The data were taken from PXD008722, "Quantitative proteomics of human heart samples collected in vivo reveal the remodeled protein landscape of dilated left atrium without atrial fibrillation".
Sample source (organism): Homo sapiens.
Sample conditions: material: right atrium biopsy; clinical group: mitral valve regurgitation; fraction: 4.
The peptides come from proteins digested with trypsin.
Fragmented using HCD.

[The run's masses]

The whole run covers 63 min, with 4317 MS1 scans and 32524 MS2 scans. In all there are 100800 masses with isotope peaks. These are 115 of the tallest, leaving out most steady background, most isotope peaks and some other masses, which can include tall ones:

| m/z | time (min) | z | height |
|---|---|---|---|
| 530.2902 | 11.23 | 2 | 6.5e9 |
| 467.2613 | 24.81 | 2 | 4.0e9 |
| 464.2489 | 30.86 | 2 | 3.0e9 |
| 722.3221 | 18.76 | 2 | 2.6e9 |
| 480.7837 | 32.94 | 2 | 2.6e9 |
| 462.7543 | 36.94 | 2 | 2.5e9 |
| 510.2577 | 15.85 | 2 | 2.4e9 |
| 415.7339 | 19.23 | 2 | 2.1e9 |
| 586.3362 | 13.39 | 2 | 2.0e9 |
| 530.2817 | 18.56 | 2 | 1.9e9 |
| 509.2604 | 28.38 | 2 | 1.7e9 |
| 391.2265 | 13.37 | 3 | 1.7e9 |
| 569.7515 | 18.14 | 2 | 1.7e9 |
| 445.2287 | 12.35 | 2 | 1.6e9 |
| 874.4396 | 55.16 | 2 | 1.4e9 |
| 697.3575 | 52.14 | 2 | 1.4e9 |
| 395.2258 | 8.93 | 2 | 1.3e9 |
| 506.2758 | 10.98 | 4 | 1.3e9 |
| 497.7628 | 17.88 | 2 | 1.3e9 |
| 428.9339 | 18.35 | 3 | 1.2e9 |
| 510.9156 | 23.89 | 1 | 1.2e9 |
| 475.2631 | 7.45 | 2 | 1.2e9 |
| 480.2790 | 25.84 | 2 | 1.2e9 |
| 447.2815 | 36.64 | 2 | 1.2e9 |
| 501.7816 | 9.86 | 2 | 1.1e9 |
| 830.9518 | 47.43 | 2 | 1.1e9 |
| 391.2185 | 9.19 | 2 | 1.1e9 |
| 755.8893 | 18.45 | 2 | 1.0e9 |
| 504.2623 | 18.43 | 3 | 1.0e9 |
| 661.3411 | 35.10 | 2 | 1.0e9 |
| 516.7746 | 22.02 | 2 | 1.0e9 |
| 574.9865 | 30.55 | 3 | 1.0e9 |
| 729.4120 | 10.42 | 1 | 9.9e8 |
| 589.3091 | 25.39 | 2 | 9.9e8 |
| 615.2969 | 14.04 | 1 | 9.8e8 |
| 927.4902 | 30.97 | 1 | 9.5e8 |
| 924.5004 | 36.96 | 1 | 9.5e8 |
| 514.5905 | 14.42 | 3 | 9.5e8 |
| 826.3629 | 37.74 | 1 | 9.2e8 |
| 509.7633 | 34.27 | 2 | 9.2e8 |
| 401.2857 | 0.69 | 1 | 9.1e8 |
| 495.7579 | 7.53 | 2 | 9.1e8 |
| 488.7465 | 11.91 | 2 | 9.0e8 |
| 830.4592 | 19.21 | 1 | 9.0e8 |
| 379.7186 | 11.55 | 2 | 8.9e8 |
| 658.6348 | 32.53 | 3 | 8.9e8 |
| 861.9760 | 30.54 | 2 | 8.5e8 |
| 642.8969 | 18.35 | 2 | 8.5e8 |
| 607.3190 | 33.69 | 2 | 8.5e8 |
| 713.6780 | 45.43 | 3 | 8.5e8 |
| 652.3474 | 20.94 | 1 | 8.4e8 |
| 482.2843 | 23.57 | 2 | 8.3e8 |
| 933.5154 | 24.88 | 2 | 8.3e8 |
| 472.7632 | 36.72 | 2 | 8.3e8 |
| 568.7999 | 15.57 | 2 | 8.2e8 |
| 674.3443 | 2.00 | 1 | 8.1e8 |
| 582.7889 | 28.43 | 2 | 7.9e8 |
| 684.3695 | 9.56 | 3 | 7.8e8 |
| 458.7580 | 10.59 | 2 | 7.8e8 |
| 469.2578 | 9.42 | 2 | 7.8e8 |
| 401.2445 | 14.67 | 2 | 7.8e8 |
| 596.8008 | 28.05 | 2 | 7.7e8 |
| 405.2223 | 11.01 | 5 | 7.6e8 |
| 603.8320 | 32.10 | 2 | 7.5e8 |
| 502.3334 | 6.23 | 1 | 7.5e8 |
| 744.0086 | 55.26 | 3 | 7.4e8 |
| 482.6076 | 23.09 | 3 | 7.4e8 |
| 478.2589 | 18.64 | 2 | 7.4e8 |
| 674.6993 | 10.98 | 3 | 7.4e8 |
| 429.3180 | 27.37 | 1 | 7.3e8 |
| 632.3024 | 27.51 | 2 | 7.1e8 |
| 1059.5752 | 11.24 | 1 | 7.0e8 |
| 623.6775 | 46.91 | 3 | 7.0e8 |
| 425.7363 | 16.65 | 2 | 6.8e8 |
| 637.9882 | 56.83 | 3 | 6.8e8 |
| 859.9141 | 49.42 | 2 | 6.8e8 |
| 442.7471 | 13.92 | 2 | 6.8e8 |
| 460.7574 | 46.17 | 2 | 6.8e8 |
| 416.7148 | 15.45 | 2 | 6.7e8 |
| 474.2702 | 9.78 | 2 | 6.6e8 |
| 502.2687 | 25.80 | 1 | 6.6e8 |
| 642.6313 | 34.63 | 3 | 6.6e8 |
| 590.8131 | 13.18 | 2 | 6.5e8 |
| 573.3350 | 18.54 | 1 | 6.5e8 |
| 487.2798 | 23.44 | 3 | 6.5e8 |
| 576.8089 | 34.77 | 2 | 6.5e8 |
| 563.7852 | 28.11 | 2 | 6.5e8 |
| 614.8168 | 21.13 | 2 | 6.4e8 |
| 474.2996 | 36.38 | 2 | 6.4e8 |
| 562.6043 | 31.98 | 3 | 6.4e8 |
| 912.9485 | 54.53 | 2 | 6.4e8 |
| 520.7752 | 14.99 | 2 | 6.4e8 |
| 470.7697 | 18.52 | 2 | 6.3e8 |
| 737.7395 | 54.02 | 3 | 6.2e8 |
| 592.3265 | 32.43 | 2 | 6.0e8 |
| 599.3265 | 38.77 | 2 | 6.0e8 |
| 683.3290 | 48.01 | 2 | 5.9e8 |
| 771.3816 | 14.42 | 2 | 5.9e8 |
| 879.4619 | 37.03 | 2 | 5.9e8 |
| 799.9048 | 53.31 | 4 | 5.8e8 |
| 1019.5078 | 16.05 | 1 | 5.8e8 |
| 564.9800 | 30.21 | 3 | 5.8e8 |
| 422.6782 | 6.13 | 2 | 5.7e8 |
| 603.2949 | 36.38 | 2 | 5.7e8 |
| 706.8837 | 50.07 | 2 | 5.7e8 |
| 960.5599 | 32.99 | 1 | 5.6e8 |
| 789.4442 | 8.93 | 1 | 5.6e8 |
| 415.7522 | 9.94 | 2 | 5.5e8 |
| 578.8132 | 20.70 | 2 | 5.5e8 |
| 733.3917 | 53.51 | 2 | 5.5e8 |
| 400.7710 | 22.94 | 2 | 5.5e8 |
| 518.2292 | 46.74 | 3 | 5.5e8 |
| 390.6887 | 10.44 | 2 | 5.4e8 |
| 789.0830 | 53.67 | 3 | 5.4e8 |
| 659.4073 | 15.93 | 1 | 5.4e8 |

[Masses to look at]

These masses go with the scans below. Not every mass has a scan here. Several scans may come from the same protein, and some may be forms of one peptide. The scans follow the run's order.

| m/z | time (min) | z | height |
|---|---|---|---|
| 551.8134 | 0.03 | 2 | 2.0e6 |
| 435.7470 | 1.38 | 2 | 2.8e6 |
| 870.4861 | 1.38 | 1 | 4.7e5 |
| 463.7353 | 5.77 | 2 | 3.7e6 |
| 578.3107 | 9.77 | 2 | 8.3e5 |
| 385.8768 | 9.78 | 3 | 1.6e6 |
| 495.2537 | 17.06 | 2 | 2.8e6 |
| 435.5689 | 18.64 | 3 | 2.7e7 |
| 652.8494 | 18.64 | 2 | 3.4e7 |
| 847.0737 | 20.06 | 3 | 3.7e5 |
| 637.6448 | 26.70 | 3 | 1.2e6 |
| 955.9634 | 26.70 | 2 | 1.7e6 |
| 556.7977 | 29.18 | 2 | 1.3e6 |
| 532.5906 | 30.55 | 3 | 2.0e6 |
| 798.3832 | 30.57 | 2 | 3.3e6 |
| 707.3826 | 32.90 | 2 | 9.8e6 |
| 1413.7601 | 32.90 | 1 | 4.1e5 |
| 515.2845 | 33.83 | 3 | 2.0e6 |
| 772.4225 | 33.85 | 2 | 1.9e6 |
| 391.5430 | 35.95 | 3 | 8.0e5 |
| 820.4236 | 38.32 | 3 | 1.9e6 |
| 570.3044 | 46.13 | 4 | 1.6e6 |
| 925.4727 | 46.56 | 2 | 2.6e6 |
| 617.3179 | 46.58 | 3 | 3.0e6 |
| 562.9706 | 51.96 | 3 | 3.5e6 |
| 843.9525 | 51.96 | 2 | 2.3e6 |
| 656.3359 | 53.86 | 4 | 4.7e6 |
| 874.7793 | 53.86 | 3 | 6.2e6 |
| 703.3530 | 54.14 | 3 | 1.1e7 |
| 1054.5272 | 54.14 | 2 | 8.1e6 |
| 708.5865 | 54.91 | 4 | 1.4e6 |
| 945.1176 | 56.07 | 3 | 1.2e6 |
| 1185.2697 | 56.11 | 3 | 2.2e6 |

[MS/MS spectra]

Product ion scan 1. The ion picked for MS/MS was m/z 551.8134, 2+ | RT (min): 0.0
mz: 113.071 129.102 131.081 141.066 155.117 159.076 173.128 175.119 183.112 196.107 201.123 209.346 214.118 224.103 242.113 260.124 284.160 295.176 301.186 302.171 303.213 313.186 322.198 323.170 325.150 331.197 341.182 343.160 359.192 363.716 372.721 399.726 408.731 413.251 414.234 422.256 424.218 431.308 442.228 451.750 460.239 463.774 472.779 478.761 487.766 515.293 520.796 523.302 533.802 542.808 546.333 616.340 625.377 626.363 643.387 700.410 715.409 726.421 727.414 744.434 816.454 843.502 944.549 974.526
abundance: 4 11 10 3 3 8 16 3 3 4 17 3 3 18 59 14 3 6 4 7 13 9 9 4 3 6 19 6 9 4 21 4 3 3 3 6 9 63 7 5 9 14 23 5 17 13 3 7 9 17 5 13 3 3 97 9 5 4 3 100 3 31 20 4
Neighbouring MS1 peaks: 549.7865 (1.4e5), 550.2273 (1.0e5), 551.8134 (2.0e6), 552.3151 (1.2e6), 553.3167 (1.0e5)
Likeliest peptide: GTTVTPDKRK - 99%
Explained peaks: y2 +RK = 303.213, y3 +K = 431.308, y4 +D = 546.333, y5 +P = 643.387, y5++ = 322.198, y6 +T = 744.434, y6++ = 372.721, y7 +V = 843.502, y7++ = 422.256, y8 +T = 944.549, y8++ = 472.779, y9++ +T = 523.302, b2 +GT = 159.076, b3 +T = 260.124, b4 +V = 359.192, b5 +T = 460.239, b9++ = 478.761, y1-H2O = 129.102, y5-H2O = 625.377, y5-NH3 = 626.363, y6-H2O = 726.421, y6-NH3 = 727.414, y6-H2O++ = 363.716, y7-H2O++ = 413.251, y8-H2O++ = 463.774, b2-H2O = 141.066, b3-H2O = 242.113, b4-H2O = 341.182, b5-H2O = 442.228, a2 = 131.081, a4 = 331.197, precursor-H2O++ = 542.808, int(TV-CO) = 173.128, int(TV-H2O) = 183.112, int(TV) = 201.123, int(TTV-H2O) = 284.160, int(TTV) = 302.171

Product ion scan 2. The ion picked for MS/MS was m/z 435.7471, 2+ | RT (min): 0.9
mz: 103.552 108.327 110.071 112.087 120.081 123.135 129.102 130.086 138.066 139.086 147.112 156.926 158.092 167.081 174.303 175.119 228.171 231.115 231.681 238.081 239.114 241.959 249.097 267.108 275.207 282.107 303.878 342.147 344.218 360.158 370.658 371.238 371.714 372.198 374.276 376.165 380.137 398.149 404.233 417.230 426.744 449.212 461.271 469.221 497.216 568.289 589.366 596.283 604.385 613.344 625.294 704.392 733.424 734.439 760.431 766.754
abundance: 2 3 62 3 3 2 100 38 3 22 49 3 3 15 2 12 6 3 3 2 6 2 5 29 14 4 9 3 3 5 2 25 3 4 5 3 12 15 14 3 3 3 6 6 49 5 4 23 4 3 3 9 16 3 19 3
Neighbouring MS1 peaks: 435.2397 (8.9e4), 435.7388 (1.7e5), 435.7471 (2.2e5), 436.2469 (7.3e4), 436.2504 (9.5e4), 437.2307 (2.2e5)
Likeliest peptide: HEMVVKK - 99%
Explained peaks: y1 +K = 147.112, y2 +K = 275.207, y3 +V = 374.276, y5 +MV = 604.385, y6 +E = 733.424, b2 +HE = 267.108, b3 +M = 398.149, b4 +V = 497.216, b5 +V = 596.283, y1-H2O = 129.102, y1-NH3 = 130.086, b2-H2O = 249.097, b3-H2O = 380.137, a2 = 239.114, a4 = 469.221, a5 = 568.289, precursor-H2O++ = 426.744, int(VK) = 228.171, int(MV) = 231.115, int(EMV-H2O) = 342.147, int(EMV) = 360.158, imm(H) = 110.071

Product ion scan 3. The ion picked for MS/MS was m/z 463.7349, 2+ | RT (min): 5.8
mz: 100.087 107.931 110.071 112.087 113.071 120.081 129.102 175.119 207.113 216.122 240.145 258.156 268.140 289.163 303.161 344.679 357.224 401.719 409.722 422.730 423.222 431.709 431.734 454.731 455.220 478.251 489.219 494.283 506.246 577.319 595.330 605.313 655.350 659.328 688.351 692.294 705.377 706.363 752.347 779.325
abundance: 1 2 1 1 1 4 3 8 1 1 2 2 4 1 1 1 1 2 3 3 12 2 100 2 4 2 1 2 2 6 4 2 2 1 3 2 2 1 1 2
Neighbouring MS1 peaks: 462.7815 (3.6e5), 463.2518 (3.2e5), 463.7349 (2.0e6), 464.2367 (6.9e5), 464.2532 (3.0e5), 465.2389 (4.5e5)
Likeliest peptide: [Gln->pyro-Glu]-QRTHVM[Oxidation]R - 99%
Explained peaks: y1 +R = 175.119, y5 = 659.328, b2 +[Gln->pyro-Glu]-QR = 268.140, b4 +TH = 506.246, b5 +V = 605.313, b5++ = 303.161, b6 +M[Oxidation] = 752.347, y2-CH4SO = 258.156, y3-CH4SO = 357.224, y4-CH4SO = 494.283, y5-CH4SO = 595.330, b4-NH3 = 489.219, b6-CH4SO = 688.351, a2 = 240.145, a4 = 478.251, a5 = 577.319, precursor-CH4SO++ = 431.734, precursor-H2O++ = 454.731, precursor-NH3++ = 455.220, imm(H) = 110.071, imm(R-NH3) = 112.087

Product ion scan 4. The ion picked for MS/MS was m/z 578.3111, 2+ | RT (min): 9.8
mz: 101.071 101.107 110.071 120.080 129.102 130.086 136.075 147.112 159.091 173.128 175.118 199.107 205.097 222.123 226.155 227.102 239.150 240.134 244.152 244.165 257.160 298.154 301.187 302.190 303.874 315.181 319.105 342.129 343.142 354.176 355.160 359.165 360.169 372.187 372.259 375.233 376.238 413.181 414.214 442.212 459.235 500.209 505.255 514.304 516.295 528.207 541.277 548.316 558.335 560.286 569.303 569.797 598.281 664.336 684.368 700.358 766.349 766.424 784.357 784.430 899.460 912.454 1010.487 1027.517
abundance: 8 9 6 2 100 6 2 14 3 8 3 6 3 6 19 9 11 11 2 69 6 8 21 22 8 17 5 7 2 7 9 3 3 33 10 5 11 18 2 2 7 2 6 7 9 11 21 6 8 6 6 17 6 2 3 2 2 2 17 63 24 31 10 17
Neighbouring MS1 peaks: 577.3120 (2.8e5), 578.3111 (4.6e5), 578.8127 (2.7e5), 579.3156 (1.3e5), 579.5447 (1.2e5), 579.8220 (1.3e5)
Likeliest peptide: KQDPEWKPK - 99%
Explained peaks: y1 +K = 147.112, y2 +P = 244.165, y3 +K = 372.259, y4 +W = 558.335, y6 +PE = 784.430, y7 +D = 899.460, y8 +Q = 1027.517, b2 +KQ = 257.160, b3 +D = 372.187, b5 +PE = 598.281, b6 +W = 784.357, b7 +K = 912.454, b8++ +P = 505.255, y1-H2O = 129.102, y1-NH3 = 130.086, y2-H2O = 226.155, y6-H2O = 766.424, y8-NH3 = 1010.487, b2-H2O = 239.150, b2-NH3 = 240.134, b3-H2O = 354.176, b3-NH3 = 355.160, b6-H2O = 766.349, a1 = 101.107, precursor-H2O++ = 569.303, precursor-NH3++ = 569.797, int(PE-CO) = 199.107, int(PE) = 227.102, int(WK) = 315.181, int(DPE) = 342.129, int(PEW) = 413.181, int(DPEW) = 528.207, int(PEWK) = 541.277, imm(Q) = 101.071, imm(W) = 159.091

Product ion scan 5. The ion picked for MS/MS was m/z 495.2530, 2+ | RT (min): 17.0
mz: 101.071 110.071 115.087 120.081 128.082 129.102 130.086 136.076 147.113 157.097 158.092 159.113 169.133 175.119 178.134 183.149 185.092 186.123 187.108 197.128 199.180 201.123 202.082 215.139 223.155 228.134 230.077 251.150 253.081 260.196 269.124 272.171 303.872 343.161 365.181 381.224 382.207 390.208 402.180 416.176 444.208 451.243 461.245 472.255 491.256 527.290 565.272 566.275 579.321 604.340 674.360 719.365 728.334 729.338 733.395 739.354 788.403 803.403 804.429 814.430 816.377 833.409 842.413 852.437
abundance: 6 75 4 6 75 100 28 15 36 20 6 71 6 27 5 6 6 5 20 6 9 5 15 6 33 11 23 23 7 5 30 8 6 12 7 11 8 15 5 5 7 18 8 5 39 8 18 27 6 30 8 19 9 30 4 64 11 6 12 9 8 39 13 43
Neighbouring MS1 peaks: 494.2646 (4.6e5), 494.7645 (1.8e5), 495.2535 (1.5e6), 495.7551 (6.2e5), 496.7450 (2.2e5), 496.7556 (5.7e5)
Likeliest peptide: HLC[Carbamidomethyl]QLYR - 55%; alternatively none of these - 45%
Explained peaks: y1 +R = 175.119, y4 +QLY = 579.321, y5 +C[Carbamidomethyl] = 739.354, y6 +L = 852.437, b2 +HL = 251.150, y1-NH3 = 158.092, a2 = 223.155, int(LC[Carbamidomethyl]Q) = 402.180, imm(Q) = 101.071, imm(H) = 110.071, imm(Y) = 136.076

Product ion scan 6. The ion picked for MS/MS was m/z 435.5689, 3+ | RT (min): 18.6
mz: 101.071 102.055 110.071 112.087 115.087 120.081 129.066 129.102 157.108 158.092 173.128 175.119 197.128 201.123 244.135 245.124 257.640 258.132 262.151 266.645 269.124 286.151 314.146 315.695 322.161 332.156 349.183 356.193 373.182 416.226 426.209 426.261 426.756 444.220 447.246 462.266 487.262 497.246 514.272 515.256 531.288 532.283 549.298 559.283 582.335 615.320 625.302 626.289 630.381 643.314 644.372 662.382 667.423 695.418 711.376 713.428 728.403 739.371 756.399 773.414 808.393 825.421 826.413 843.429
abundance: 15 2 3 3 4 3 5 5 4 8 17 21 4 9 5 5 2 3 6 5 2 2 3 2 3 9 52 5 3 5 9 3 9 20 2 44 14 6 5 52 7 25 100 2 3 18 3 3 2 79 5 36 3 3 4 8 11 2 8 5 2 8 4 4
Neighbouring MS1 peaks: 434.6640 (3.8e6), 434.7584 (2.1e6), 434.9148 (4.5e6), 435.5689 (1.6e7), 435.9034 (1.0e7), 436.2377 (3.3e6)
Likeliest peptide: ERSAAQLSLSSR - 99%
Explained peaks: y1 +R = 175.119, y2 +S = 262.151, y3 +S = 349.183, y4 +L = 462.266, y5 +S = 549.298, y6 +L = 662.382, b2 +ER = 286.151, b3 +S = 373.182, b4 +A = 444.220, b5 +A = 515.256, b5++ = 258.132, b6 +Q = 643.314, b6++ = 322.161, b7 +L = 756.399, b8 +S = 843.429, y1-H2O = 157.108, y1-NH3 = 158.092, y2-NH3 = 245.124, y3-NH3 = 332.156, y5-H2O = 531.288, y6-H2O = 644.372, y7-NH3 = 773.414, b2-NH3 = 269.124, b4-H2O = 426.209, b5-H2O = 497.246, b6-H2O = 625.302, b6-NH3 = 626.289, b7-NH3 = 739.371, b8-H2O = 825.421, a1 = 102.055, a4 = 416.226, a5 = 487.262, a6 = 615.320, a7 = 728.403, int(LS-CO) = 173.128, int(LS) = 201.123, imm(Q) = 101.071, imm(R-NH3) = 112.087

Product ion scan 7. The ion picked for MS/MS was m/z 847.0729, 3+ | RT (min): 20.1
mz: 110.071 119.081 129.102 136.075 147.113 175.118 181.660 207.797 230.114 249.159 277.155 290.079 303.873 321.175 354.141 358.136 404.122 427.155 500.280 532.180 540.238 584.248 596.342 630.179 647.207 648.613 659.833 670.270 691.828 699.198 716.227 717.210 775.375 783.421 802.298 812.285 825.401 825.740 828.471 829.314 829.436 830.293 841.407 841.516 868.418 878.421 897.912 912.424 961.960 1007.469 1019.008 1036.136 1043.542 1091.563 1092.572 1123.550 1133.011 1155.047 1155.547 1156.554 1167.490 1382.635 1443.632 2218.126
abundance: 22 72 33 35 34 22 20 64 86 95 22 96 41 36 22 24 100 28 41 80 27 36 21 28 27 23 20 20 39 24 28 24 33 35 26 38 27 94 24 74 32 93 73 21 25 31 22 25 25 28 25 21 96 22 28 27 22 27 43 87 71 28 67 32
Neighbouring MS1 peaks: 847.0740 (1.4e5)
Likeliest peptide: TQGTDLKTSSHPEMLHGM[Oxidation]APQQK isolated at M+1 - 90%
Explained peaks: y1 +K = 147.113, y4 +PQQ = 500.280, y7 +GM[Oxidation]A = 775.375, y8 +H = 912.424, y16++ = 897.912, y17++ +K = 961.960, y21++ = 1155.047, b2 +TQ = 230.114, b11 = 1156.554, b13 +PE = 1382.635, b13++ = 691.828, y1-H2O = 129.102, precursor-CH4SO+++ = 825.401, imm(H) = 110.071, precursor-CH4SO+++ M+1 = 825.740, y21++ M+1 = 1155.547

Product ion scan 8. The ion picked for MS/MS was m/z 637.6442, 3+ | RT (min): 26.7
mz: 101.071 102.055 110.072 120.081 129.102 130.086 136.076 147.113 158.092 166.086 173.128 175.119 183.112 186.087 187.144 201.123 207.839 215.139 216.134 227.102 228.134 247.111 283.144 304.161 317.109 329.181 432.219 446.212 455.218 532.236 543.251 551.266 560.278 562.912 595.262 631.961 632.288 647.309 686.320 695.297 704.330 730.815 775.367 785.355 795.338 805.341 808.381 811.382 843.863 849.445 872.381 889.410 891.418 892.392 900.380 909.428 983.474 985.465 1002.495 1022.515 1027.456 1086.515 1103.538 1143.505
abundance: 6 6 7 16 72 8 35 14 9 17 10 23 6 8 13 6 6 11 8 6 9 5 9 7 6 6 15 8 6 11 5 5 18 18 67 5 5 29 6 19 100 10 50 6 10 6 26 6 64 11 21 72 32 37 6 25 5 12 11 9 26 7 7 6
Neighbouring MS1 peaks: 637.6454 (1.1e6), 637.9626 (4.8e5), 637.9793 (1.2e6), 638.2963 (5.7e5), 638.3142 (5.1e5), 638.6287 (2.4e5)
Likeliest peptide: SKSNDYLTLNAGSQQER - 98%
Explained peaks: y1 +R = 175.119, y2 +E = 304.161, y3 +Q = 432.219, y4 +Q = 560.278, y5 +S = 647.309, y6 +G = 704.330, y7 +A = 775.367, y8 +N = 889.410, y9 +L = 1002.495, y10 +T = 1103.538, b2 +SK = 216.134, b5 +SND = 532.236, b6 +Y = 695.297, b7 +L = 808.381, b8 +T = 909.428, b8++ = 455.218, b9 +L = 1022.515, y1-NH3 = 158.092, y4-NH3 = 543.251, y6-H2O = 686.320, y8-NH3 = 872.381, y9-NH3 = 985.465, y10-NH3 = 1086.515, b8-H2O = 891.418, b8-H2O++ = 446.212, precursor-NH3+++ = 631.961, int(NA) = 186.087, int(LT-CO) = 187.144, int(LT) = 215.139, int(LN) = 228.134, int(SND) = 317.109, int(TLN) = 329.181, imm(Q) = 101.071, imm(E) = 102.055, imm(Y) = 136.076

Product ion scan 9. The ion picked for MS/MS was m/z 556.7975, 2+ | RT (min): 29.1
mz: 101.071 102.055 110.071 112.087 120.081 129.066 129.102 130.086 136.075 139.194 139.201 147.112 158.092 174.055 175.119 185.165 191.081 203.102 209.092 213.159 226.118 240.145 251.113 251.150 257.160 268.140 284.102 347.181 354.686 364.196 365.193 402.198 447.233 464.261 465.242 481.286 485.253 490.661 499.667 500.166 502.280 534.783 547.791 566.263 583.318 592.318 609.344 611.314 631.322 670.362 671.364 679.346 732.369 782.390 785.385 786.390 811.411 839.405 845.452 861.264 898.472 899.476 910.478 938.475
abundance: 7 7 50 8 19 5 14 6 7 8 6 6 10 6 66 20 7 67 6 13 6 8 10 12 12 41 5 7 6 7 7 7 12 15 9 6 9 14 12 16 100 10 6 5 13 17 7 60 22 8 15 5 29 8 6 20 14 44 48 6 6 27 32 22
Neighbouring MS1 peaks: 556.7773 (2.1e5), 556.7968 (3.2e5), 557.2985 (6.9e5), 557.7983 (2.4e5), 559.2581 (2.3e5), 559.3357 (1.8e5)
Likeliest peptide: [Gln->pyro-Glu]-QRLTEPMVR - 99%
Explained peaks: y1 +R = 175.119, y4 +PMV = 502.280, y5 +E = 631.322, y6 +T = 732.369, y7 +L = 845.452, b2 +[Gln->pyro-Glu]-QR = 268.140, b5 +LTE = 611.314, b6++ +P = 354.686, b7 +M = 839.405, b8 +V = 938.475, y1-NH3 = 158.092, y2-NH3 = 257.160, y4-NH3 = 485.253, b2-NH3 = 251.113, b3-NH3 = 364.196, b4-H2O = 464.261, b4-NH3 = 465.242, a2 = 240.145, a5 = 583.318, a7 = 811.411, a8 = 910.478, precursor-H2O++ = 547.791, imm(Q) = 101.071, imm(E) = 102.055, imm(R-NH3) = 112.087

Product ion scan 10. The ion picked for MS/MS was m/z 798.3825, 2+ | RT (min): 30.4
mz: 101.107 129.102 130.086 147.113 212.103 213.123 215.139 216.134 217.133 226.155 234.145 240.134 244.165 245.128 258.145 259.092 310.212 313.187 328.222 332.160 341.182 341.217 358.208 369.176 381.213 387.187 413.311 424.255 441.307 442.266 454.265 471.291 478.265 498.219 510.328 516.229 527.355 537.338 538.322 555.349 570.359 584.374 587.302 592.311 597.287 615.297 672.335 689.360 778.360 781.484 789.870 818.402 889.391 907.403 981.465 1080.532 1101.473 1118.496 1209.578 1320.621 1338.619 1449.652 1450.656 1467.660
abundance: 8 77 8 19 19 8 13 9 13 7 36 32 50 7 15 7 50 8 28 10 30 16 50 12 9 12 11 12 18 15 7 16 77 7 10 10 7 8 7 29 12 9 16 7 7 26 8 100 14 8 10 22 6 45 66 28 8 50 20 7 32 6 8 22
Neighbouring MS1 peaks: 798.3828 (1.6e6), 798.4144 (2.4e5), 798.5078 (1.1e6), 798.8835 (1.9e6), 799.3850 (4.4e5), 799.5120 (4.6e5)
Likeliest peptide: KEEEVYEPNPFSK - 99%
Explained peaks: y1 +K = 147.113, y2 +S = 234.145, y3 +F = 381.213, y4 +P = 478.265, y5 +N = 592.311, y6 +P = 689.360, y7 +E = 818.402, y8 +Y = 981.465, y9 +V = 1080.532, y10 +E = 1209.578, y11 +E = 1338.619, y12 +E = 1467.660, b2 +KE = 258.145, b3 +E = 387.187, b4 +E = 516.229, b5 +V = 615.297, b6 +Y = 778.360, b7 +E = 907.403, b9 +PN = 1118.496, b12 +PFS = 1449.652, y1-H2O = 129.102, y1-NH3 = 130.086, y2-H2O = 216.134, y6-NH3 = 672.335, b2-H2O = 240.134, b3-H2O = 369.176, b4-H2O = 498.219, b5-H2O = 597.287, b7-H2O = 889.391, b9-NH3 = 1101.473, a1 = 101.107, a5 = 587.302, precursor-NH3++ = 789.870, int(PN) = 212.103, int(PF-CO) = 217.133, int(PF) = 245.128, int(EE) = 259.092, int(PFS) = 332.160, b12 M+1 = 1450.656

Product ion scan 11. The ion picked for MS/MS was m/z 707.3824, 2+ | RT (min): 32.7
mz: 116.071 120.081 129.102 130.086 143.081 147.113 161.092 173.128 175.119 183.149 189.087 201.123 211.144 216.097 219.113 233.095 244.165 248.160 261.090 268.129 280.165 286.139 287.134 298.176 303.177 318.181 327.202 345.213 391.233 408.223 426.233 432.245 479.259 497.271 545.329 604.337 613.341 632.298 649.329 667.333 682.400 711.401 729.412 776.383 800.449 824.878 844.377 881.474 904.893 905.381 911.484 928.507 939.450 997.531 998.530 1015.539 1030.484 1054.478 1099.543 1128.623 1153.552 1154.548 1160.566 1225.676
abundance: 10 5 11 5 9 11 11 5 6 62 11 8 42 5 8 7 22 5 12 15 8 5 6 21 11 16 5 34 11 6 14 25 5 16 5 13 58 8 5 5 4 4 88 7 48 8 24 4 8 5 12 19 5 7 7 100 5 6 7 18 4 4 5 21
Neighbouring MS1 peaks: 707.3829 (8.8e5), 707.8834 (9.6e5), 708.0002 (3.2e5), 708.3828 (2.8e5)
Likeliest peptide: STPLSQAPSLSPTK - 99%
Explained peaks: y1 +K = 147.113, y2 +T = 248.160, y3 +P = 345.213, y4 +S = 432.245, y5 +L = 545.329, y7 +PS = 729.412, y8 +A = 800.449, y9 +Q = 928.507, y10 +S = 1015.539, y11 +L = 1128.623, y12 +P = 1225.676, y12++ = 613.341, b2 +ST = 189.087, b3 +P = 286.139, y1-H2O = 129.102, y1-NH3 = 130.086, y3-H2O = 327.202, y7-H2O = 711.401, y9-NH3 = 911.484, y10-H2O = 997.531, y12-H2O++ = 604.337, b3-H2O = 268.129, b7-H2O = 667.333, a2 = 161.092, int(LS-CO) = 173.128, int(PL-CO) = 183.149, int(LS) = 201.123, int(PL) = 211.144, int(SQ) = 216.097, int(PLS-H2O) = 280.165, int(SQA) = 287.134, int(PLS) = 298.176, int(PLSQ) = 426.233, int(PLSQA) = 497.271, y10-H2O M+1 = 998.530

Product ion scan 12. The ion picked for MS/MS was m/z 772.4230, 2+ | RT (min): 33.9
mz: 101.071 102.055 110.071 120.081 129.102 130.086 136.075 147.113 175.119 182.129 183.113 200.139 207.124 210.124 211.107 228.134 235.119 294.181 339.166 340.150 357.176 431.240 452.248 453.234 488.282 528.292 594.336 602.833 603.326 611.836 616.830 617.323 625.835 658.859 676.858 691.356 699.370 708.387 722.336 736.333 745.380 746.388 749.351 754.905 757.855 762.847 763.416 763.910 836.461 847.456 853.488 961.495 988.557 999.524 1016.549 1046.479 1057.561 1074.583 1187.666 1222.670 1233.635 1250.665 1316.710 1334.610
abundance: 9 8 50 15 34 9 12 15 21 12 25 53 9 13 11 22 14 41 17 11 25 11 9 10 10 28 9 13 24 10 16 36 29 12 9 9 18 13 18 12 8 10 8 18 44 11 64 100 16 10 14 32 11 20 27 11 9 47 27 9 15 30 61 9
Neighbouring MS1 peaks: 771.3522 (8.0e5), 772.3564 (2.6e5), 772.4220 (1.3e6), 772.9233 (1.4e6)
Likeliest peptide: QVEILNRYPHFK - 99%
Explained peaks: y1 +K = 147.113, y2 +F = 294.181, y3 +H = 431.240, y4 +P = 528.292, y5 +Y = 691.356, y6 +R = 847.456, y7 +N = 961.495, y8 +L = 1074.583, y9 +I = 1187.666, y9++ = 594.336, y10 +E = 1316.710, y10++ = 658.859, y11++ +V = 708.387, b2 +QV = 228.134, b3 +E = 357.176, b7 = 853.488, b8 +Y = 1016.549, b10 +PH = 1250.665, b10++ = 625.835, b11++ +F = 699.370, y1-H2O = 129.102, y1-NH3 = 130.086, y8-NH3 = 1057.561, b2-H2O = 210.124, b2-NH3 = 211.107, b3-H2O = 339.166, b3-NH3 = 340.150, b4-H2O = 452.248, b4-NH3 = 453.234, b7-NH3 = 836.461, b8-NH3 = 999.524, b10-NH3 = 1233.635, b10-H2O++ = 616.830, b10-NH3++ = 617.323, a1 = 101.071, a2 = 200.139, a8 = 988.557, a10 = 1222.670, precursor-H2O++ = 763.416, precursor-NH3++ = 763.910, int(PH-CO) = 207.124, int(PH) = 235.119, imm(E) = 102.055, imm(H) = 110.071, imm(F) = 120.081, imm(Y) = 136.075

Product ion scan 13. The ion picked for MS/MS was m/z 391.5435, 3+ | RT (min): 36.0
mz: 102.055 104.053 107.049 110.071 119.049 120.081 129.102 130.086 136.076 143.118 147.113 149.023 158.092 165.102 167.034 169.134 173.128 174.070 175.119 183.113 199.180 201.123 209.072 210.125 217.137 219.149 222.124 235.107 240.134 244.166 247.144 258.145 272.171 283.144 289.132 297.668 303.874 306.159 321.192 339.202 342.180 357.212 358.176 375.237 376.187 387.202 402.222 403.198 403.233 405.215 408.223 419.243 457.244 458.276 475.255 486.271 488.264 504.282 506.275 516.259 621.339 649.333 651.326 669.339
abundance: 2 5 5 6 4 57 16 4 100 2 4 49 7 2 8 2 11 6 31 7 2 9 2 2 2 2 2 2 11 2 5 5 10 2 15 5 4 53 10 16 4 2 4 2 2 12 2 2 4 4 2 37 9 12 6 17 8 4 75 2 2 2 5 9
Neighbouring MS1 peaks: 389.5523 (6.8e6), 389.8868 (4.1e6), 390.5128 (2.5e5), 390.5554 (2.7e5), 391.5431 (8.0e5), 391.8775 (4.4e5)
Likeliest peptide: EKVFYSLMR - 99%
Explained peaks: y1 +R = 175.119, y2 +M = 306.159, y3 +L = 419.243, y3++ = 210.125, y4 +S = 506.275, y5 +Y = 669.339, b2 +EK = 258.145, b3 +V = 357.212, b4 +F = 504.282, y1-NH3 = 158.092, y2-NH3 = 289.132, y4-H2O = 488.264, y5-H2O = 651.326, b2-H2O = 240.134, b3-H2O = 339.202, b4-H2O = 486.271, b5-H2O = 649.333, a1 = 102.055, int(SL-CO) = 173.128, int(SL-H2O) = 183.113, int(SL) = 201.123, int(VF-CO) = 219.149, int(VF) = 247.144, int(KVF) = 375.237, imm(M) = 104.053, imm(F) = 120.081, imm(Y) = 136.076

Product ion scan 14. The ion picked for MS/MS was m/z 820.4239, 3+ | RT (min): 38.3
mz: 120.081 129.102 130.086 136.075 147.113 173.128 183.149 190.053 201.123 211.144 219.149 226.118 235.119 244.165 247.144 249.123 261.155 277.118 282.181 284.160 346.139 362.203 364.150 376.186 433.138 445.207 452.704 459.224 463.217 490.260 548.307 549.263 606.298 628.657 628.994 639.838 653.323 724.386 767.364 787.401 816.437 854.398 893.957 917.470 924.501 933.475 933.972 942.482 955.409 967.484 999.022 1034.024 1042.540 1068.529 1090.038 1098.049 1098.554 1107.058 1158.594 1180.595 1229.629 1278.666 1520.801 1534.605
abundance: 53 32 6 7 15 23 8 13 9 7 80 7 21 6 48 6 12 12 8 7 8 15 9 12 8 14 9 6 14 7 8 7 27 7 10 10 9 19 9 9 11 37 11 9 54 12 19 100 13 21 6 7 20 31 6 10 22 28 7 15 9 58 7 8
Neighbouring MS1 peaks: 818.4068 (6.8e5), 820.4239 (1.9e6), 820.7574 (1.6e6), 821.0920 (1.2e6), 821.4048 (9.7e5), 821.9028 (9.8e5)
Likeliest peptide: VFQ[Deamidated]SLPHENKPLTLSNYQTNK - 99%
Explained peaks: y1 +K = 147.113, y2 +N = 261.155, y3 +T = 362.203, y4 +Q = 490.260, y5 +Y = 653.323, y6 +N = 767.364, y7 +S = 854.398, y8 +L = 967.484, y9 +T = 1068.529, y13 = 1520.801, y15++ +HE = 893.957, y16++ +P = 942.482, y17++ +L = 999.022, y18++ +S = 1042.540, y19++ +Q[Deamidated] = 1107.058, y20++ +F = 1180.595, y20+++ = 787.401, b2 +VF = 247.144, b3 +Q[Deamidated] = 376.186, b4 +S = 463.217, y1-H2O = 129.102, y1-NH3 = 130.086, y16-H2O++ = 933.475, y16-NH3++ = 933.972, y18-NH3++ = 1034.024, y19-H2O++ = 1098.049, y19-NH3++ = 1098.554, b4-H2O = 445.207, a2 = 219.149, int(SL-CO) = 173.128, int(LP-CO) = 183.149, int(SL) = 201.123, int(LP) = 211.144, int(PH) = 235.119, int(FQ[Deamidated]-CO) = 249.123, int(FQ[Deamidated]) = 277.118, int(FQ[Deamidated]S-H2O) = 346.139, int(FQ[Deamidated]S) = 364.150, int(PHENK) = 606.298, imm(F) = 120.081, imm(Y) = 136.075

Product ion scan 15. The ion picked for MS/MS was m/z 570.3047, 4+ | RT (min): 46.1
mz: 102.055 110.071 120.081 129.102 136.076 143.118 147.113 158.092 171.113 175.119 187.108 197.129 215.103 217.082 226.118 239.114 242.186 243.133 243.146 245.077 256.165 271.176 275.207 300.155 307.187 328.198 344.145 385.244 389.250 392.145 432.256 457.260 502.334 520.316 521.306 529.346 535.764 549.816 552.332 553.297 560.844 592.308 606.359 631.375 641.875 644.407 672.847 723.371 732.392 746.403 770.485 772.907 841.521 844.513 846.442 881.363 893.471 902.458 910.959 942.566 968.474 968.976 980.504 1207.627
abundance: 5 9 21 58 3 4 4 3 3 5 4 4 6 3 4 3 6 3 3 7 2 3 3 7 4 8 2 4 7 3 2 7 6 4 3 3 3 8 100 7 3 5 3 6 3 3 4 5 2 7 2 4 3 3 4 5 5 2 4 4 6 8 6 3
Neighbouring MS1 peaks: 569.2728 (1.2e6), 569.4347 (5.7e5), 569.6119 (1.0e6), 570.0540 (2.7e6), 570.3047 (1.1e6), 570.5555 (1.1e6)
Likeliest peptide: AHEGEIEDLALGPDGKLVTVGR isolated at M+2 - 90%
Explained peaks: y1 +R = 175.119, y4 +TVG = 432.256, y6 +LV = 644.407, y10++ = 521.306, y11++ +G = 549.816, y12++ +L = 606.359, y13++ +A = 641.875, b8 = 881.363, y1-NH3 = 158.092, imm(E) = 102.055, imm(H) = 110.071

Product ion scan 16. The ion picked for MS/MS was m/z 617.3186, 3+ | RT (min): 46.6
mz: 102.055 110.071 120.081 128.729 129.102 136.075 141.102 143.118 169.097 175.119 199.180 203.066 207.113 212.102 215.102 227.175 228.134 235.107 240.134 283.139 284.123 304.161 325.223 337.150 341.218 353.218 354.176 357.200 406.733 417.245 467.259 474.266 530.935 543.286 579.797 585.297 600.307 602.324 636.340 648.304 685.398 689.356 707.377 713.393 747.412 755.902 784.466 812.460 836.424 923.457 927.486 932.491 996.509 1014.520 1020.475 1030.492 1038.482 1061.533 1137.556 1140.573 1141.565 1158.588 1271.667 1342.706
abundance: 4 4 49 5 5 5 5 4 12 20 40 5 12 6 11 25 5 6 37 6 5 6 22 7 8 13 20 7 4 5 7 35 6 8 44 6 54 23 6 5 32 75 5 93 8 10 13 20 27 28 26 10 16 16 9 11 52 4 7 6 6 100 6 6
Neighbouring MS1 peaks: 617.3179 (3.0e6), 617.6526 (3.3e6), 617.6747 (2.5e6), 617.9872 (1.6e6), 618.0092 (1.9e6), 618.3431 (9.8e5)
Likeliest peptide: RVGTEGLVDSFSQGLER - 99%
Explained peaks: y1 +R = 175.119, y2 +E = 304.161, y3 +L = 417.245, y4 +G = 474.266, y5 +Q = 602.324, y6 +S = 689.356, y7 +F = 836.424, y8 +S = 923.457, y9 +D = 1038.482, y10 +V = 1137.556, b5 = 543.286, b6 +G = 600.307, b7 +L = 713.393, b7++ = 357.200, b8 +V = 812.460, b8++ = 406.733, b9 +D = 927.486, b10 +S = 1014.520, y5-NH3 = 585.297, y9-H2O = 1020.475, b2-NH3++ = 120.081, b10-H2O = 996.509, a7 = 685.398, a8 = 784.466, int(DS) = 203.066, int(SF-CO) = 207.113, int(VD) = 215.102, int(SF) = 235.107, imm(E) = 102.055

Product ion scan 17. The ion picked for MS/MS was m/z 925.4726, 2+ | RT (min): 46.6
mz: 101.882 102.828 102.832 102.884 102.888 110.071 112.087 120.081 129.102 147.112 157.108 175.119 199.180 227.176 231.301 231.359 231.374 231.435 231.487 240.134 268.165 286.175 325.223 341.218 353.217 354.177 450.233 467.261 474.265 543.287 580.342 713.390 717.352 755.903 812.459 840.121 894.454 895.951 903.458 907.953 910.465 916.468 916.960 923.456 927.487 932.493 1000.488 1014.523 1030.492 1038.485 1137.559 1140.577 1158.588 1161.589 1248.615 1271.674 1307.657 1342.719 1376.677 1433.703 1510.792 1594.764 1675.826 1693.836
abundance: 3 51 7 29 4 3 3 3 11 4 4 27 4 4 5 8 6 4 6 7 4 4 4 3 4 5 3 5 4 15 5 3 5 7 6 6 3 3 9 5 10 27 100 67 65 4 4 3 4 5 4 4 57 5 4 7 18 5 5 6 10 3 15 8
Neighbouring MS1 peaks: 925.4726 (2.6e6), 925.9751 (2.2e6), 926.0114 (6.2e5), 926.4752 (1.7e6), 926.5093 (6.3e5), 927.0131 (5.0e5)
The same neutral mass as scan 16, at another charge and at about the same time. Shared peaks include scan 16's b8, b9, b10, y1, y4, y8, y9 and y10.
Likeliest peptide: RVGTEGLVDSFSQGLER - 99%
Explained peaks: y1 +R = 175.119, y4 +GLE = 474.265, y8 = 923.456, y9 +D = 1038.485, y10 +V = 1137.559, y12 +GL = 1307.657, y15 +GTE = 1594.764, y16 +V = 1693.836, b5 = 543.287, b7 +GL = 713.390, b8 +V = 812.459, b9 +D = 927.487, b10 +S = 1014.523, b11 +F = 1161.589, b12 +S = 1248.615, b13 +Q = 1376.677, b14 +G = 1433.703, b14++ = 717.352, b16 +LE = 1675.826, y1-H2O = 157.108, b9-NH3 = 910.465, precursor-H2O++ = 916.468, precursor-NH3++ = 916.960, imm(R-NH3) = 112.087, imm(F) = 120.081

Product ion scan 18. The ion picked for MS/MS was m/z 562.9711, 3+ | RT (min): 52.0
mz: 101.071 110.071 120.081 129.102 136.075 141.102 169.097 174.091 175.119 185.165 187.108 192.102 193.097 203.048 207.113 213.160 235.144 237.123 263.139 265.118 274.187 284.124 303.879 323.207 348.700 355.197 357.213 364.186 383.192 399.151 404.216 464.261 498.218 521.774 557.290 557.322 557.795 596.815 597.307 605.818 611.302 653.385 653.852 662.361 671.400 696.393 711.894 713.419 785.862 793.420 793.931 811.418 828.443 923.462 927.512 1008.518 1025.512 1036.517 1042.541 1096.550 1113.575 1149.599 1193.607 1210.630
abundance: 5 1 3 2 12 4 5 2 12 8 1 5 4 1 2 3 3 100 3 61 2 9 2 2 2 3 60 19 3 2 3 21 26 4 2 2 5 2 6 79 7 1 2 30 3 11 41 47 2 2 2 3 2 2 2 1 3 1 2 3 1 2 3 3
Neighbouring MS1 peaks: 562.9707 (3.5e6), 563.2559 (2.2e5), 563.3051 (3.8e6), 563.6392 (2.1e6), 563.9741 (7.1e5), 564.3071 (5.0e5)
Likeliest peptide: TYVLPADVDPWRVR - 99%
Explained peaks: y1 +R = 175.119, y2 +V = 274.187, y5 +PWR = 713.419, y5++ = 357.213, y6 +D = 828.443, y7 +V = 927.512, y7++ = 464.261, y8 +D = 1042.541, y8++ = 521.774, y9 +A = 1113.575, y9++ = 557.290, y10 +P = 1210.630, y10++ = 605.818, y11++ +L = 662.361, y12++ +V = 711.894, y13++ +Y = 793.420, b2 +TY = 265.118, b3 +V = 364.186, y5-NH3 = 696.393, y5-NH3++ = 348.700, y6-NH3 = 811.418, y8-NH3 = 1025.512, y9-NH3 = 1096.550, y10-NH3 = 1193.607, y10-H2O++ = 596.815, y10-NH3++ = 597.307, y11-NH3++ = 653.852, a2 = 237.123, int(PA-CO) = 141.102, int(PA) = 169.097, int(VL-CO) = 185.165, int(VL) = 213.160, int(YV-CO) = 235.144, int(YV) = 263.139, int(PAD) = 284.124, int(PADV) = 383.192, int(PADVD) = 498.218, imm(Y) = 136.075

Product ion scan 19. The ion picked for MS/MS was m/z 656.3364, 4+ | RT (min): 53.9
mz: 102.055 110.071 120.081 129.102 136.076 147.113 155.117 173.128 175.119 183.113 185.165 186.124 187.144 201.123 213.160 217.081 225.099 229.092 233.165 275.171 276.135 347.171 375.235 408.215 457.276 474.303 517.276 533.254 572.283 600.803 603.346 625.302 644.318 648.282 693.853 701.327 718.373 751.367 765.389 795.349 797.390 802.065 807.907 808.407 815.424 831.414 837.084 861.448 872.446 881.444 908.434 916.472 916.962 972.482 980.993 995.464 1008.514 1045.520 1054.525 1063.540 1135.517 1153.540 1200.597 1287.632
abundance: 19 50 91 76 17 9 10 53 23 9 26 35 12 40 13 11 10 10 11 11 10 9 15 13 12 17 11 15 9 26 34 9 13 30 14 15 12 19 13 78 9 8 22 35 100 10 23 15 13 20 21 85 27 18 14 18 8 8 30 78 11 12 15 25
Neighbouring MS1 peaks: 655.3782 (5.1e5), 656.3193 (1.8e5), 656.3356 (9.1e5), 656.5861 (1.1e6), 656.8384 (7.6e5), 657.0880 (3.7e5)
Likeliest peptide: LSEGKFQAFLDVSHFTPDEVTVR - 99%
Explained peaks: y1 +R = 175.119, y3 +TV = 375.235, y4 +V = 474.303, y5 +E = 603.346, y6 +D = 718.373, y7 +P = 815.424, y7++ = 408.215, y8 +T = 916.472, y9 +F = 1063.540, y10 +H = 1200.597, y10++ = 600.803, y11 +S = 1287.632, y11++ = 644.318, y12++ +V = 693.853, y13++ +D = 751.367, y14++ +L = 807.907, y15++ +F = 881.444, y16++ +A = 916.962, y17++ +Q = 980.993, y18++ +F = 1054.525, y22+++ = 837.084, b2 +LS = 201.123, b8 = 861.448, b9 +F = 1008.514, y4-NH3 = 457.276, y15-H2O++ = 872.446, y17-NH3++ = 972.482, b2-H2O = 183.113, a2 = 173.128, int(GK) = 186.124, int(SE) = 217.081, int(SH) = 225.099, int(FQ) = 276.135, int(FQA) = 347.171, imm(E) = 102.055, imm(H) = 110.071, imm(F) = 120.081, y14++ M+1 = 808.407

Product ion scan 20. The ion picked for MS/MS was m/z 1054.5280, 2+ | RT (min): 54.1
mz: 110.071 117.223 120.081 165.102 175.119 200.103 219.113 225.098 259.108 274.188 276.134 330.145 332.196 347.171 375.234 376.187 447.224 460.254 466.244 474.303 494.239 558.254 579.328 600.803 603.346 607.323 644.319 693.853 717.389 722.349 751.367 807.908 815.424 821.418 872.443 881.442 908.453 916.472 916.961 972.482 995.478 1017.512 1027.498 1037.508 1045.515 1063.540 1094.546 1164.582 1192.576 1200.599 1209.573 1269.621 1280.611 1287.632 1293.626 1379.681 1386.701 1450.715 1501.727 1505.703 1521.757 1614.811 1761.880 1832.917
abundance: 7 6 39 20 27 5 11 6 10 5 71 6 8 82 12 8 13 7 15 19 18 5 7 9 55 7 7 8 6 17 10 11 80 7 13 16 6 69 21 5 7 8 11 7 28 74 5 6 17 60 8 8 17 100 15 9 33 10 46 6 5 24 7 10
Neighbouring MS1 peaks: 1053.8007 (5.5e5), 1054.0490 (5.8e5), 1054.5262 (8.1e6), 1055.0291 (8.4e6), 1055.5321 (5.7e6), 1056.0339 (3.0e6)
Relative to scan 19, the neutral mass is about 514.28 Da lighter. Shared peaks include scan 19's y10++, y11, y11++, y12++, y13++, y14++, y15++ and y16++. Moved by the same mass: scan 19's b8 to 347.171 (b3 here), b9 to 494.239 (b4 here).
Likeliest peptide: FQAFLDVSHFTPDEVTVR - 99%
Explained peaks: y1 +R = 175.119, y2 +V = 274.188, y3 +T = 375.234, y4 +V = 474.303, y5 +E = 603.346, y7 +PD = 815.424, y8 +T = 916.472, y9 +F = 1063.540, y10 +H = 1200.599, y10++ = 600.803, y11 +S = 1287.632, y11++ = 644.319, y12 +V = 1386.701, y12++ = 693.853, y13 +D = 1501.727, y13++ = 751.367, y14 +L = 1614.811, y14++ = 807.908, y15 +F = 1761.880, y15++ = 881.442, y16 +A = 1832.917, y16++ = 916.961, b2 +FQ = 276.134, b3 +A = 347.171, b4 +F = 494.239, b5 +L = 607.323, b6 +D = 722.349, b7 +V = 821.418, b8 +S = 908.453, b9 +H = 1045.515, b10 +F = 1192.576, b11 +T = 1293.626, b13 +PD = 1505.703, y11-H2O = 1269.621, y15-H2O++ = 872.443, y17-NH3++ = 972.482, b2-NH3 = 259.108, b3-NH3 = 330.145, b9-H2O = 1027.498, a4 = 466.244, a5 = 579.328, a9 = 1017.512, a10 = 1164.582, int(QA) = 200.103, int(AF) = 219.113, int(SH) = 225.098, int(AFL) = 332.196, int(FLD) = 376.187, int(AFLD) = 447.224, int(QAFL) = 460.254, imm(H) = 110.071, imm(F) = 120.081

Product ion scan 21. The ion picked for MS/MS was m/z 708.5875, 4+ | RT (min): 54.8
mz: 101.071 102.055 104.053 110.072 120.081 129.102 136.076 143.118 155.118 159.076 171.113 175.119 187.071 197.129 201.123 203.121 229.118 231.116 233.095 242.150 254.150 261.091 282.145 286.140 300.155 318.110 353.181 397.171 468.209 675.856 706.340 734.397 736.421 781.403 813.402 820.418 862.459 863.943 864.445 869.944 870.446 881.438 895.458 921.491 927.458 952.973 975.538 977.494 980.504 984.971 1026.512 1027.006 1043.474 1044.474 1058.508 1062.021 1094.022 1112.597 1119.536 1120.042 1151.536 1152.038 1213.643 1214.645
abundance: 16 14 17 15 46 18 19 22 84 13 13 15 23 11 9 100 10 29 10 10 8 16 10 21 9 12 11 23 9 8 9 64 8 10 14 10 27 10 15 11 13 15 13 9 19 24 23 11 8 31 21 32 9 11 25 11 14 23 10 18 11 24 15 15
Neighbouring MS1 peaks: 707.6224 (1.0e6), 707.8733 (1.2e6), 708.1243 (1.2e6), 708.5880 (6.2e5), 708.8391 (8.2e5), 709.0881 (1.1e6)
Likeliest peptide: VMEGLDAFDDLM[Oxidation]QHTHIQPWYLR - 99%
Explained peaks: y1 +R = 175.119, y5 = 734.397, y6 +Q = 862.459, y7 +I = 975.538, y8 +H = 1112.597, y9 +T = 1213.643, y10++ +H = 675.856, y12++ +M[Oxidation]Q = 813.402, y13++ +L = 869.944, y14++ +D = 927.458, y15++ +D = 984.971, y16++ +F = 1058.508, y17++ +A = 1094.022, y18++ +D = 1151.536, b2 +VM = 231.116, y12-CH4SO++ = 781.403, y14-CH4SO++ = 895.458, y15-CH4SO++ = 952.973, y16-CH4SO++ = 1026.512, y17-CH4SO++ = 1062.021, y18-CH4SO++ = 1119.536, a2 = 203.121, int(GL-CO) = 143.118, int(EG-CO) = 159.076, int(GL) = 171.113, int(EG) = 187.071, int(LD-CO) = 201.123, int(LD) = 229.118, int(ME-CO) = 233.095, int(IQ) = 242.150, int(ME) = 261.091, int(EGL-H2O) = 282.145, int(GLD) = 286.140, int(EGL) = 300.155, int(MEG) = 318.110, imm(Q) = 101.071, imm(E) = 102.055, imm(M) = 104.053, imm(H) = 110.072, imm(F) = 120.081, imm(Y) = 136.076, y13++ M+1 = 870.446, y16-CH4SO++ M+1 = 1027.006, y18-CH4SO++ M+1 = 1120.042, y18++ M+1 = 1152.038, y9 M+1 = 1214.645

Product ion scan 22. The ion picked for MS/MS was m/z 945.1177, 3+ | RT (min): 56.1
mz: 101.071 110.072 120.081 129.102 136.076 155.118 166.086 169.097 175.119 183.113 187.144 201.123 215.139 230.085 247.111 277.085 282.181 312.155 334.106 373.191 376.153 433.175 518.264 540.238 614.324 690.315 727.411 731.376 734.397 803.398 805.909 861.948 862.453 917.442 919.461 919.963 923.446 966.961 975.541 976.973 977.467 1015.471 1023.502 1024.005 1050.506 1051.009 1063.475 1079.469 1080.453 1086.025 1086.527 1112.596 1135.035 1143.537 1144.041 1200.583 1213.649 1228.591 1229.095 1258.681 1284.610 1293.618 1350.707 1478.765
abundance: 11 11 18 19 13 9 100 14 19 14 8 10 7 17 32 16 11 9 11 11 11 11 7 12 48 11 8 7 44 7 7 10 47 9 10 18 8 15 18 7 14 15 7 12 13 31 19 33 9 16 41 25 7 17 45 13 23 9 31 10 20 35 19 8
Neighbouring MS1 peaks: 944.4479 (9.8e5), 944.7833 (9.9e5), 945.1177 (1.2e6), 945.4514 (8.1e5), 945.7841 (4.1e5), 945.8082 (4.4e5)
Likeliest peptide: VM[Oxidation]EGLDAFDDLMQHTHIQPWYLR isolated at M+2 - 99%
Explained peaks: y1 +R = 175.119, y5 = 734.397, y6 +Q = 862.453, y7 +I = 975.541, y8 +H = 1112.596, y9 +T = 1213.649, y10 +H = 1350.707, y11 +Q = 1478.765, y13++ +LM = 861.948, y14++ +D = 919.461, y15++ +D = 976.973, y16++ +F = 1050.506, y17++ +A = 1086.025, y18++ +D = 1143.537, y20++ +GL = 1228.591, b2 +VM[Oxidation] = 247.111, b3 +E = 376.153, b4 +G = 433.175, y11-NH3++ = 731.376, y18-NH3++ = 1135.035, y21-NH3++ = 1284.610, b2-CH4SO = 183.113, b3-CH4SO = 312.155, int(M[Oxidation]EG) = 334.106, int(LMQ) = 373.191, imm(Q) = 101.071, imm(H) = 110.072, imm(F) = 120.081, imm(Y) = 136.076, y14++ M+1 = 919.963, y15++ M+1 = 977.467, y16++ M+1 = 1051.009, y17++ M+1 = 1086.527, y18++ M+1 = 1144.041, y20++ M+1 = 1229.095

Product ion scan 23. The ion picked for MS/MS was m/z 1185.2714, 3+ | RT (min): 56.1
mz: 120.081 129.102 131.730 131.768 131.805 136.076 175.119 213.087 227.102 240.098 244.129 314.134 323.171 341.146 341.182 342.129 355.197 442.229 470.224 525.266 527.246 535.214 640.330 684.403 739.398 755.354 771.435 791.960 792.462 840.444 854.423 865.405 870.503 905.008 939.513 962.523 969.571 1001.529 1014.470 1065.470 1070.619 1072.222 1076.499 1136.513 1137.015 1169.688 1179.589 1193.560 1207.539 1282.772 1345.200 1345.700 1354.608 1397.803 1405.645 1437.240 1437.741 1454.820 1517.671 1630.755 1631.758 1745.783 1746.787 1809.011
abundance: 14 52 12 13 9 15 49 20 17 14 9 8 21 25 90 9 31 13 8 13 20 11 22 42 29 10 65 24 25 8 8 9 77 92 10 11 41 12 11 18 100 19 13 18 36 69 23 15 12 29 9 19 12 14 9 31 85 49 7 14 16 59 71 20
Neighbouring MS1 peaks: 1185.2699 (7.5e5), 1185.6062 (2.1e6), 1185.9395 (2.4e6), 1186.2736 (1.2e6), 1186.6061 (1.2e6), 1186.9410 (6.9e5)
Likeliest peptide: [Gln->pyro-Glu]-QQTPDKPSPNMFYIDPEKGDIVTVVSPALLDR - 99%
Explained peaks: y1 +R = 175.119, y6 = 684.403, y7 +S = 771.435, y8 +V = 870.503, y9 +V = 969.571, y10 +T = 1070.619, y11 +V = 1169.688, y12 +I = 1282.772, y13 +D = 1397.803, y14 +G = 1454.820, y15++ +K = 791.960, y17 +PE = 1809.011, y17++ = 905.008, y18++ +D = 962.523, y24++ = 1345.200, y26++ +PS = 1437.240, b2 +[Gln->pyro-Glu]-QQ = 240.098, b3 +T = 341.146, b8 = 865.405, b10 +PN = 1076.499, b11 +M = 1207.539, b12 +F = 1354.608, b13 +Y = 1517.671, b14 +I = 1630.755, b15 +D = 1745.783, b20++ = 1136.513, b5-H2O = 535.214, precursor-NH3+++ = 1179.589, int(PD) = 213.087, int(PE) = 227.102, int(DK) = 244.129, int(TPD) = 314.134, int(PDK) = 341.182, int(DPE) = 342.129, int(PEK) = 355.197, int(TPDK) = 442.229, int(DPEK) = 470.224, int(PDKPS) = 525.266, int(PEKGD) = 527.246, int(PEKGDI) = 640.330, imm(F) = 120.081, imm(Y) = 136.076, y15++ M+1 = 792.462, b20++ M+1 = 1137.015, y24++ M+1 = 1345.700, y26++ M+1 = 1437.741, b14 M+1 = 1631.758, b15 M+1 = 1746.787

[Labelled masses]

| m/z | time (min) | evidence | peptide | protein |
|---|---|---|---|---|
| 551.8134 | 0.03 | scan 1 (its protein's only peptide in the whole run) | GTTVTPDKRK | ADRM1 (rests on one peptide) |
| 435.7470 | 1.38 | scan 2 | HEMVVKK | HARS2 |
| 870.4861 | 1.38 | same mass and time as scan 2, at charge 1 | HEMVVKK | HARS2 |
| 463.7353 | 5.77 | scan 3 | [Gln->pyro-Glu]-QRTHVM[Oxidation]R | NDUFA6 |
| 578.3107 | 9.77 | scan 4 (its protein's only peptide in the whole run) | KQDPEWKPK | CCDC50 (rests on one peptide) |
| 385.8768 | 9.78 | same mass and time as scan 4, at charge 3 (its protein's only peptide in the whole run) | KQDPEWKPK | CCDC50 (rests on one peptide) |
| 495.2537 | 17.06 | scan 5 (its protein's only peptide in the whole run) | HLC[Carbamidomethyl]QLYR (uncertain) | FHIP2B, if the peptide is right (rests on one peptide) |
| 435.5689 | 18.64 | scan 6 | ERSAAQLSLSSR | PTGES2 |
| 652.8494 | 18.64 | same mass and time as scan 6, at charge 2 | ERSAAQLSLSSR | PTGES2 |
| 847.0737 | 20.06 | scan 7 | TQGTDLKTSSHPEMLHGM[Oxidation]APQQK isolated at M+1 | MLIP |
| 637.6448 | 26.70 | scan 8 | SKSNDYLTLNAGSQQER | MLIP |
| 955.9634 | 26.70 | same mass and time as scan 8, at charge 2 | SKSNDYLTLNAGSQQER | MLIP |
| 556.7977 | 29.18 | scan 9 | [Gln->pyro-Glu]-QRLTEPMVR | NDUFS1 |
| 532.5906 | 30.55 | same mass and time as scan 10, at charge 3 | KEEEVYEPNPFSK | MLIP |
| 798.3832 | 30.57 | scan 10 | KEEEVYEPNPFSK | MLIP |
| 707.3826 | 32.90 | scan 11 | STPLSQAPSLSPTK | MLIP |
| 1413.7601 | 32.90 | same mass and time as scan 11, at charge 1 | STPLSQAPSLSPTK | MLIP |
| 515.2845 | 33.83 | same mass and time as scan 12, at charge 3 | QVEILNRYPHFK | EPHX1 |
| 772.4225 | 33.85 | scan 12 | QVEILNRYPHFK | EPHX1 |
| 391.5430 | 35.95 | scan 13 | EKVFYSLMR | EPHX1 |
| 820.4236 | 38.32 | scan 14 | VFQ[Deamidated]SLPHENKPLTLSNYQTNK | CSTB |
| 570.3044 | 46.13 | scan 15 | AHEGEIEDLALGPDGKLVTVGR isolated at M+2 | PREB |
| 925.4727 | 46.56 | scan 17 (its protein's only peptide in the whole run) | RVGTEGLVDSFSQGLER | PPP6R2 (rests on one peptide) |
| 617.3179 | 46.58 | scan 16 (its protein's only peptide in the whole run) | RVGTEGLVDSFSQGLER | PPP6R2 (rests on one peptide) |
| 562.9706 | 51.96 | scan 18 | TYVLPADVDPWRVR | HSPB2 |
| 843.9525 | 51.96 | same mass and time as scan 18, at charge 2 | TYVLPADVDPWRVR | HSPB2 |
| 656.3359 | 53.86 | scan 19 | LSEGKFQAFLDVSHFTPDEVTVR | HSPB2 |
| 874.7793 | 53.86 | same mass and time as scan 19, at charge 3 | LSEGKFQAFLDVSHFTPDEVTVR | HSPB2 |
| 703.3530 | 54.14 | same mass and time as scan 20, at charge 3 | FQAFLDVSHFTPDEVTVR | HSPB2 |
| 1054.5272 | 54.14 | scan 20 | FQAFLDVSHFTPDEVTVR | HSPB2 |
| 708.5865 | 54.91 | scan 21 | VMEGLDAFDDLM[Oxidation]QHTHIQPWYLR | PTGES2 |
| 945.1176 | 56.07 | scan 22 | VM[Oxidation]EGLDAFDDLMQHTHIQPWYLR isolated at M+2 | PTGES2 |
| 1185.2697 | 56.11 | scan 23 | [Gln->pyro-Glu]-QQTPDKPSPNMFYIDPEKGDIVTVVSPALLDR | CDH13 |

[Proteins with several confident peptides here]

- Scans 6, 21 and 22: 2 peptides of Prostaglandin E synthase 2 (PTGES2, Q9H7Z7). These scans cover residues 88-99 and 343-365 of its 377 residues.
- Scans 7, 8, 10 and 11: 4 peptides of Muscular LMNA-interacting protein (MLIP, Q5VWP3). These scans cover residues 85-101, 190-212, 499-512 and 882-894 of its 993 residues.
- Scans 12 and 13: 2 peptides of Epoxide hydrolase 1 (EPHX1, P07099). These scans cover residues 106-117 and 287-295 of its 455 residues.
- Scans 18, 19 and 20: 3 peptides of Heat shock protein beta-2 (HSPB2, Q16082). These scans cover residues 69-91 and 120-133 of its 182 residues.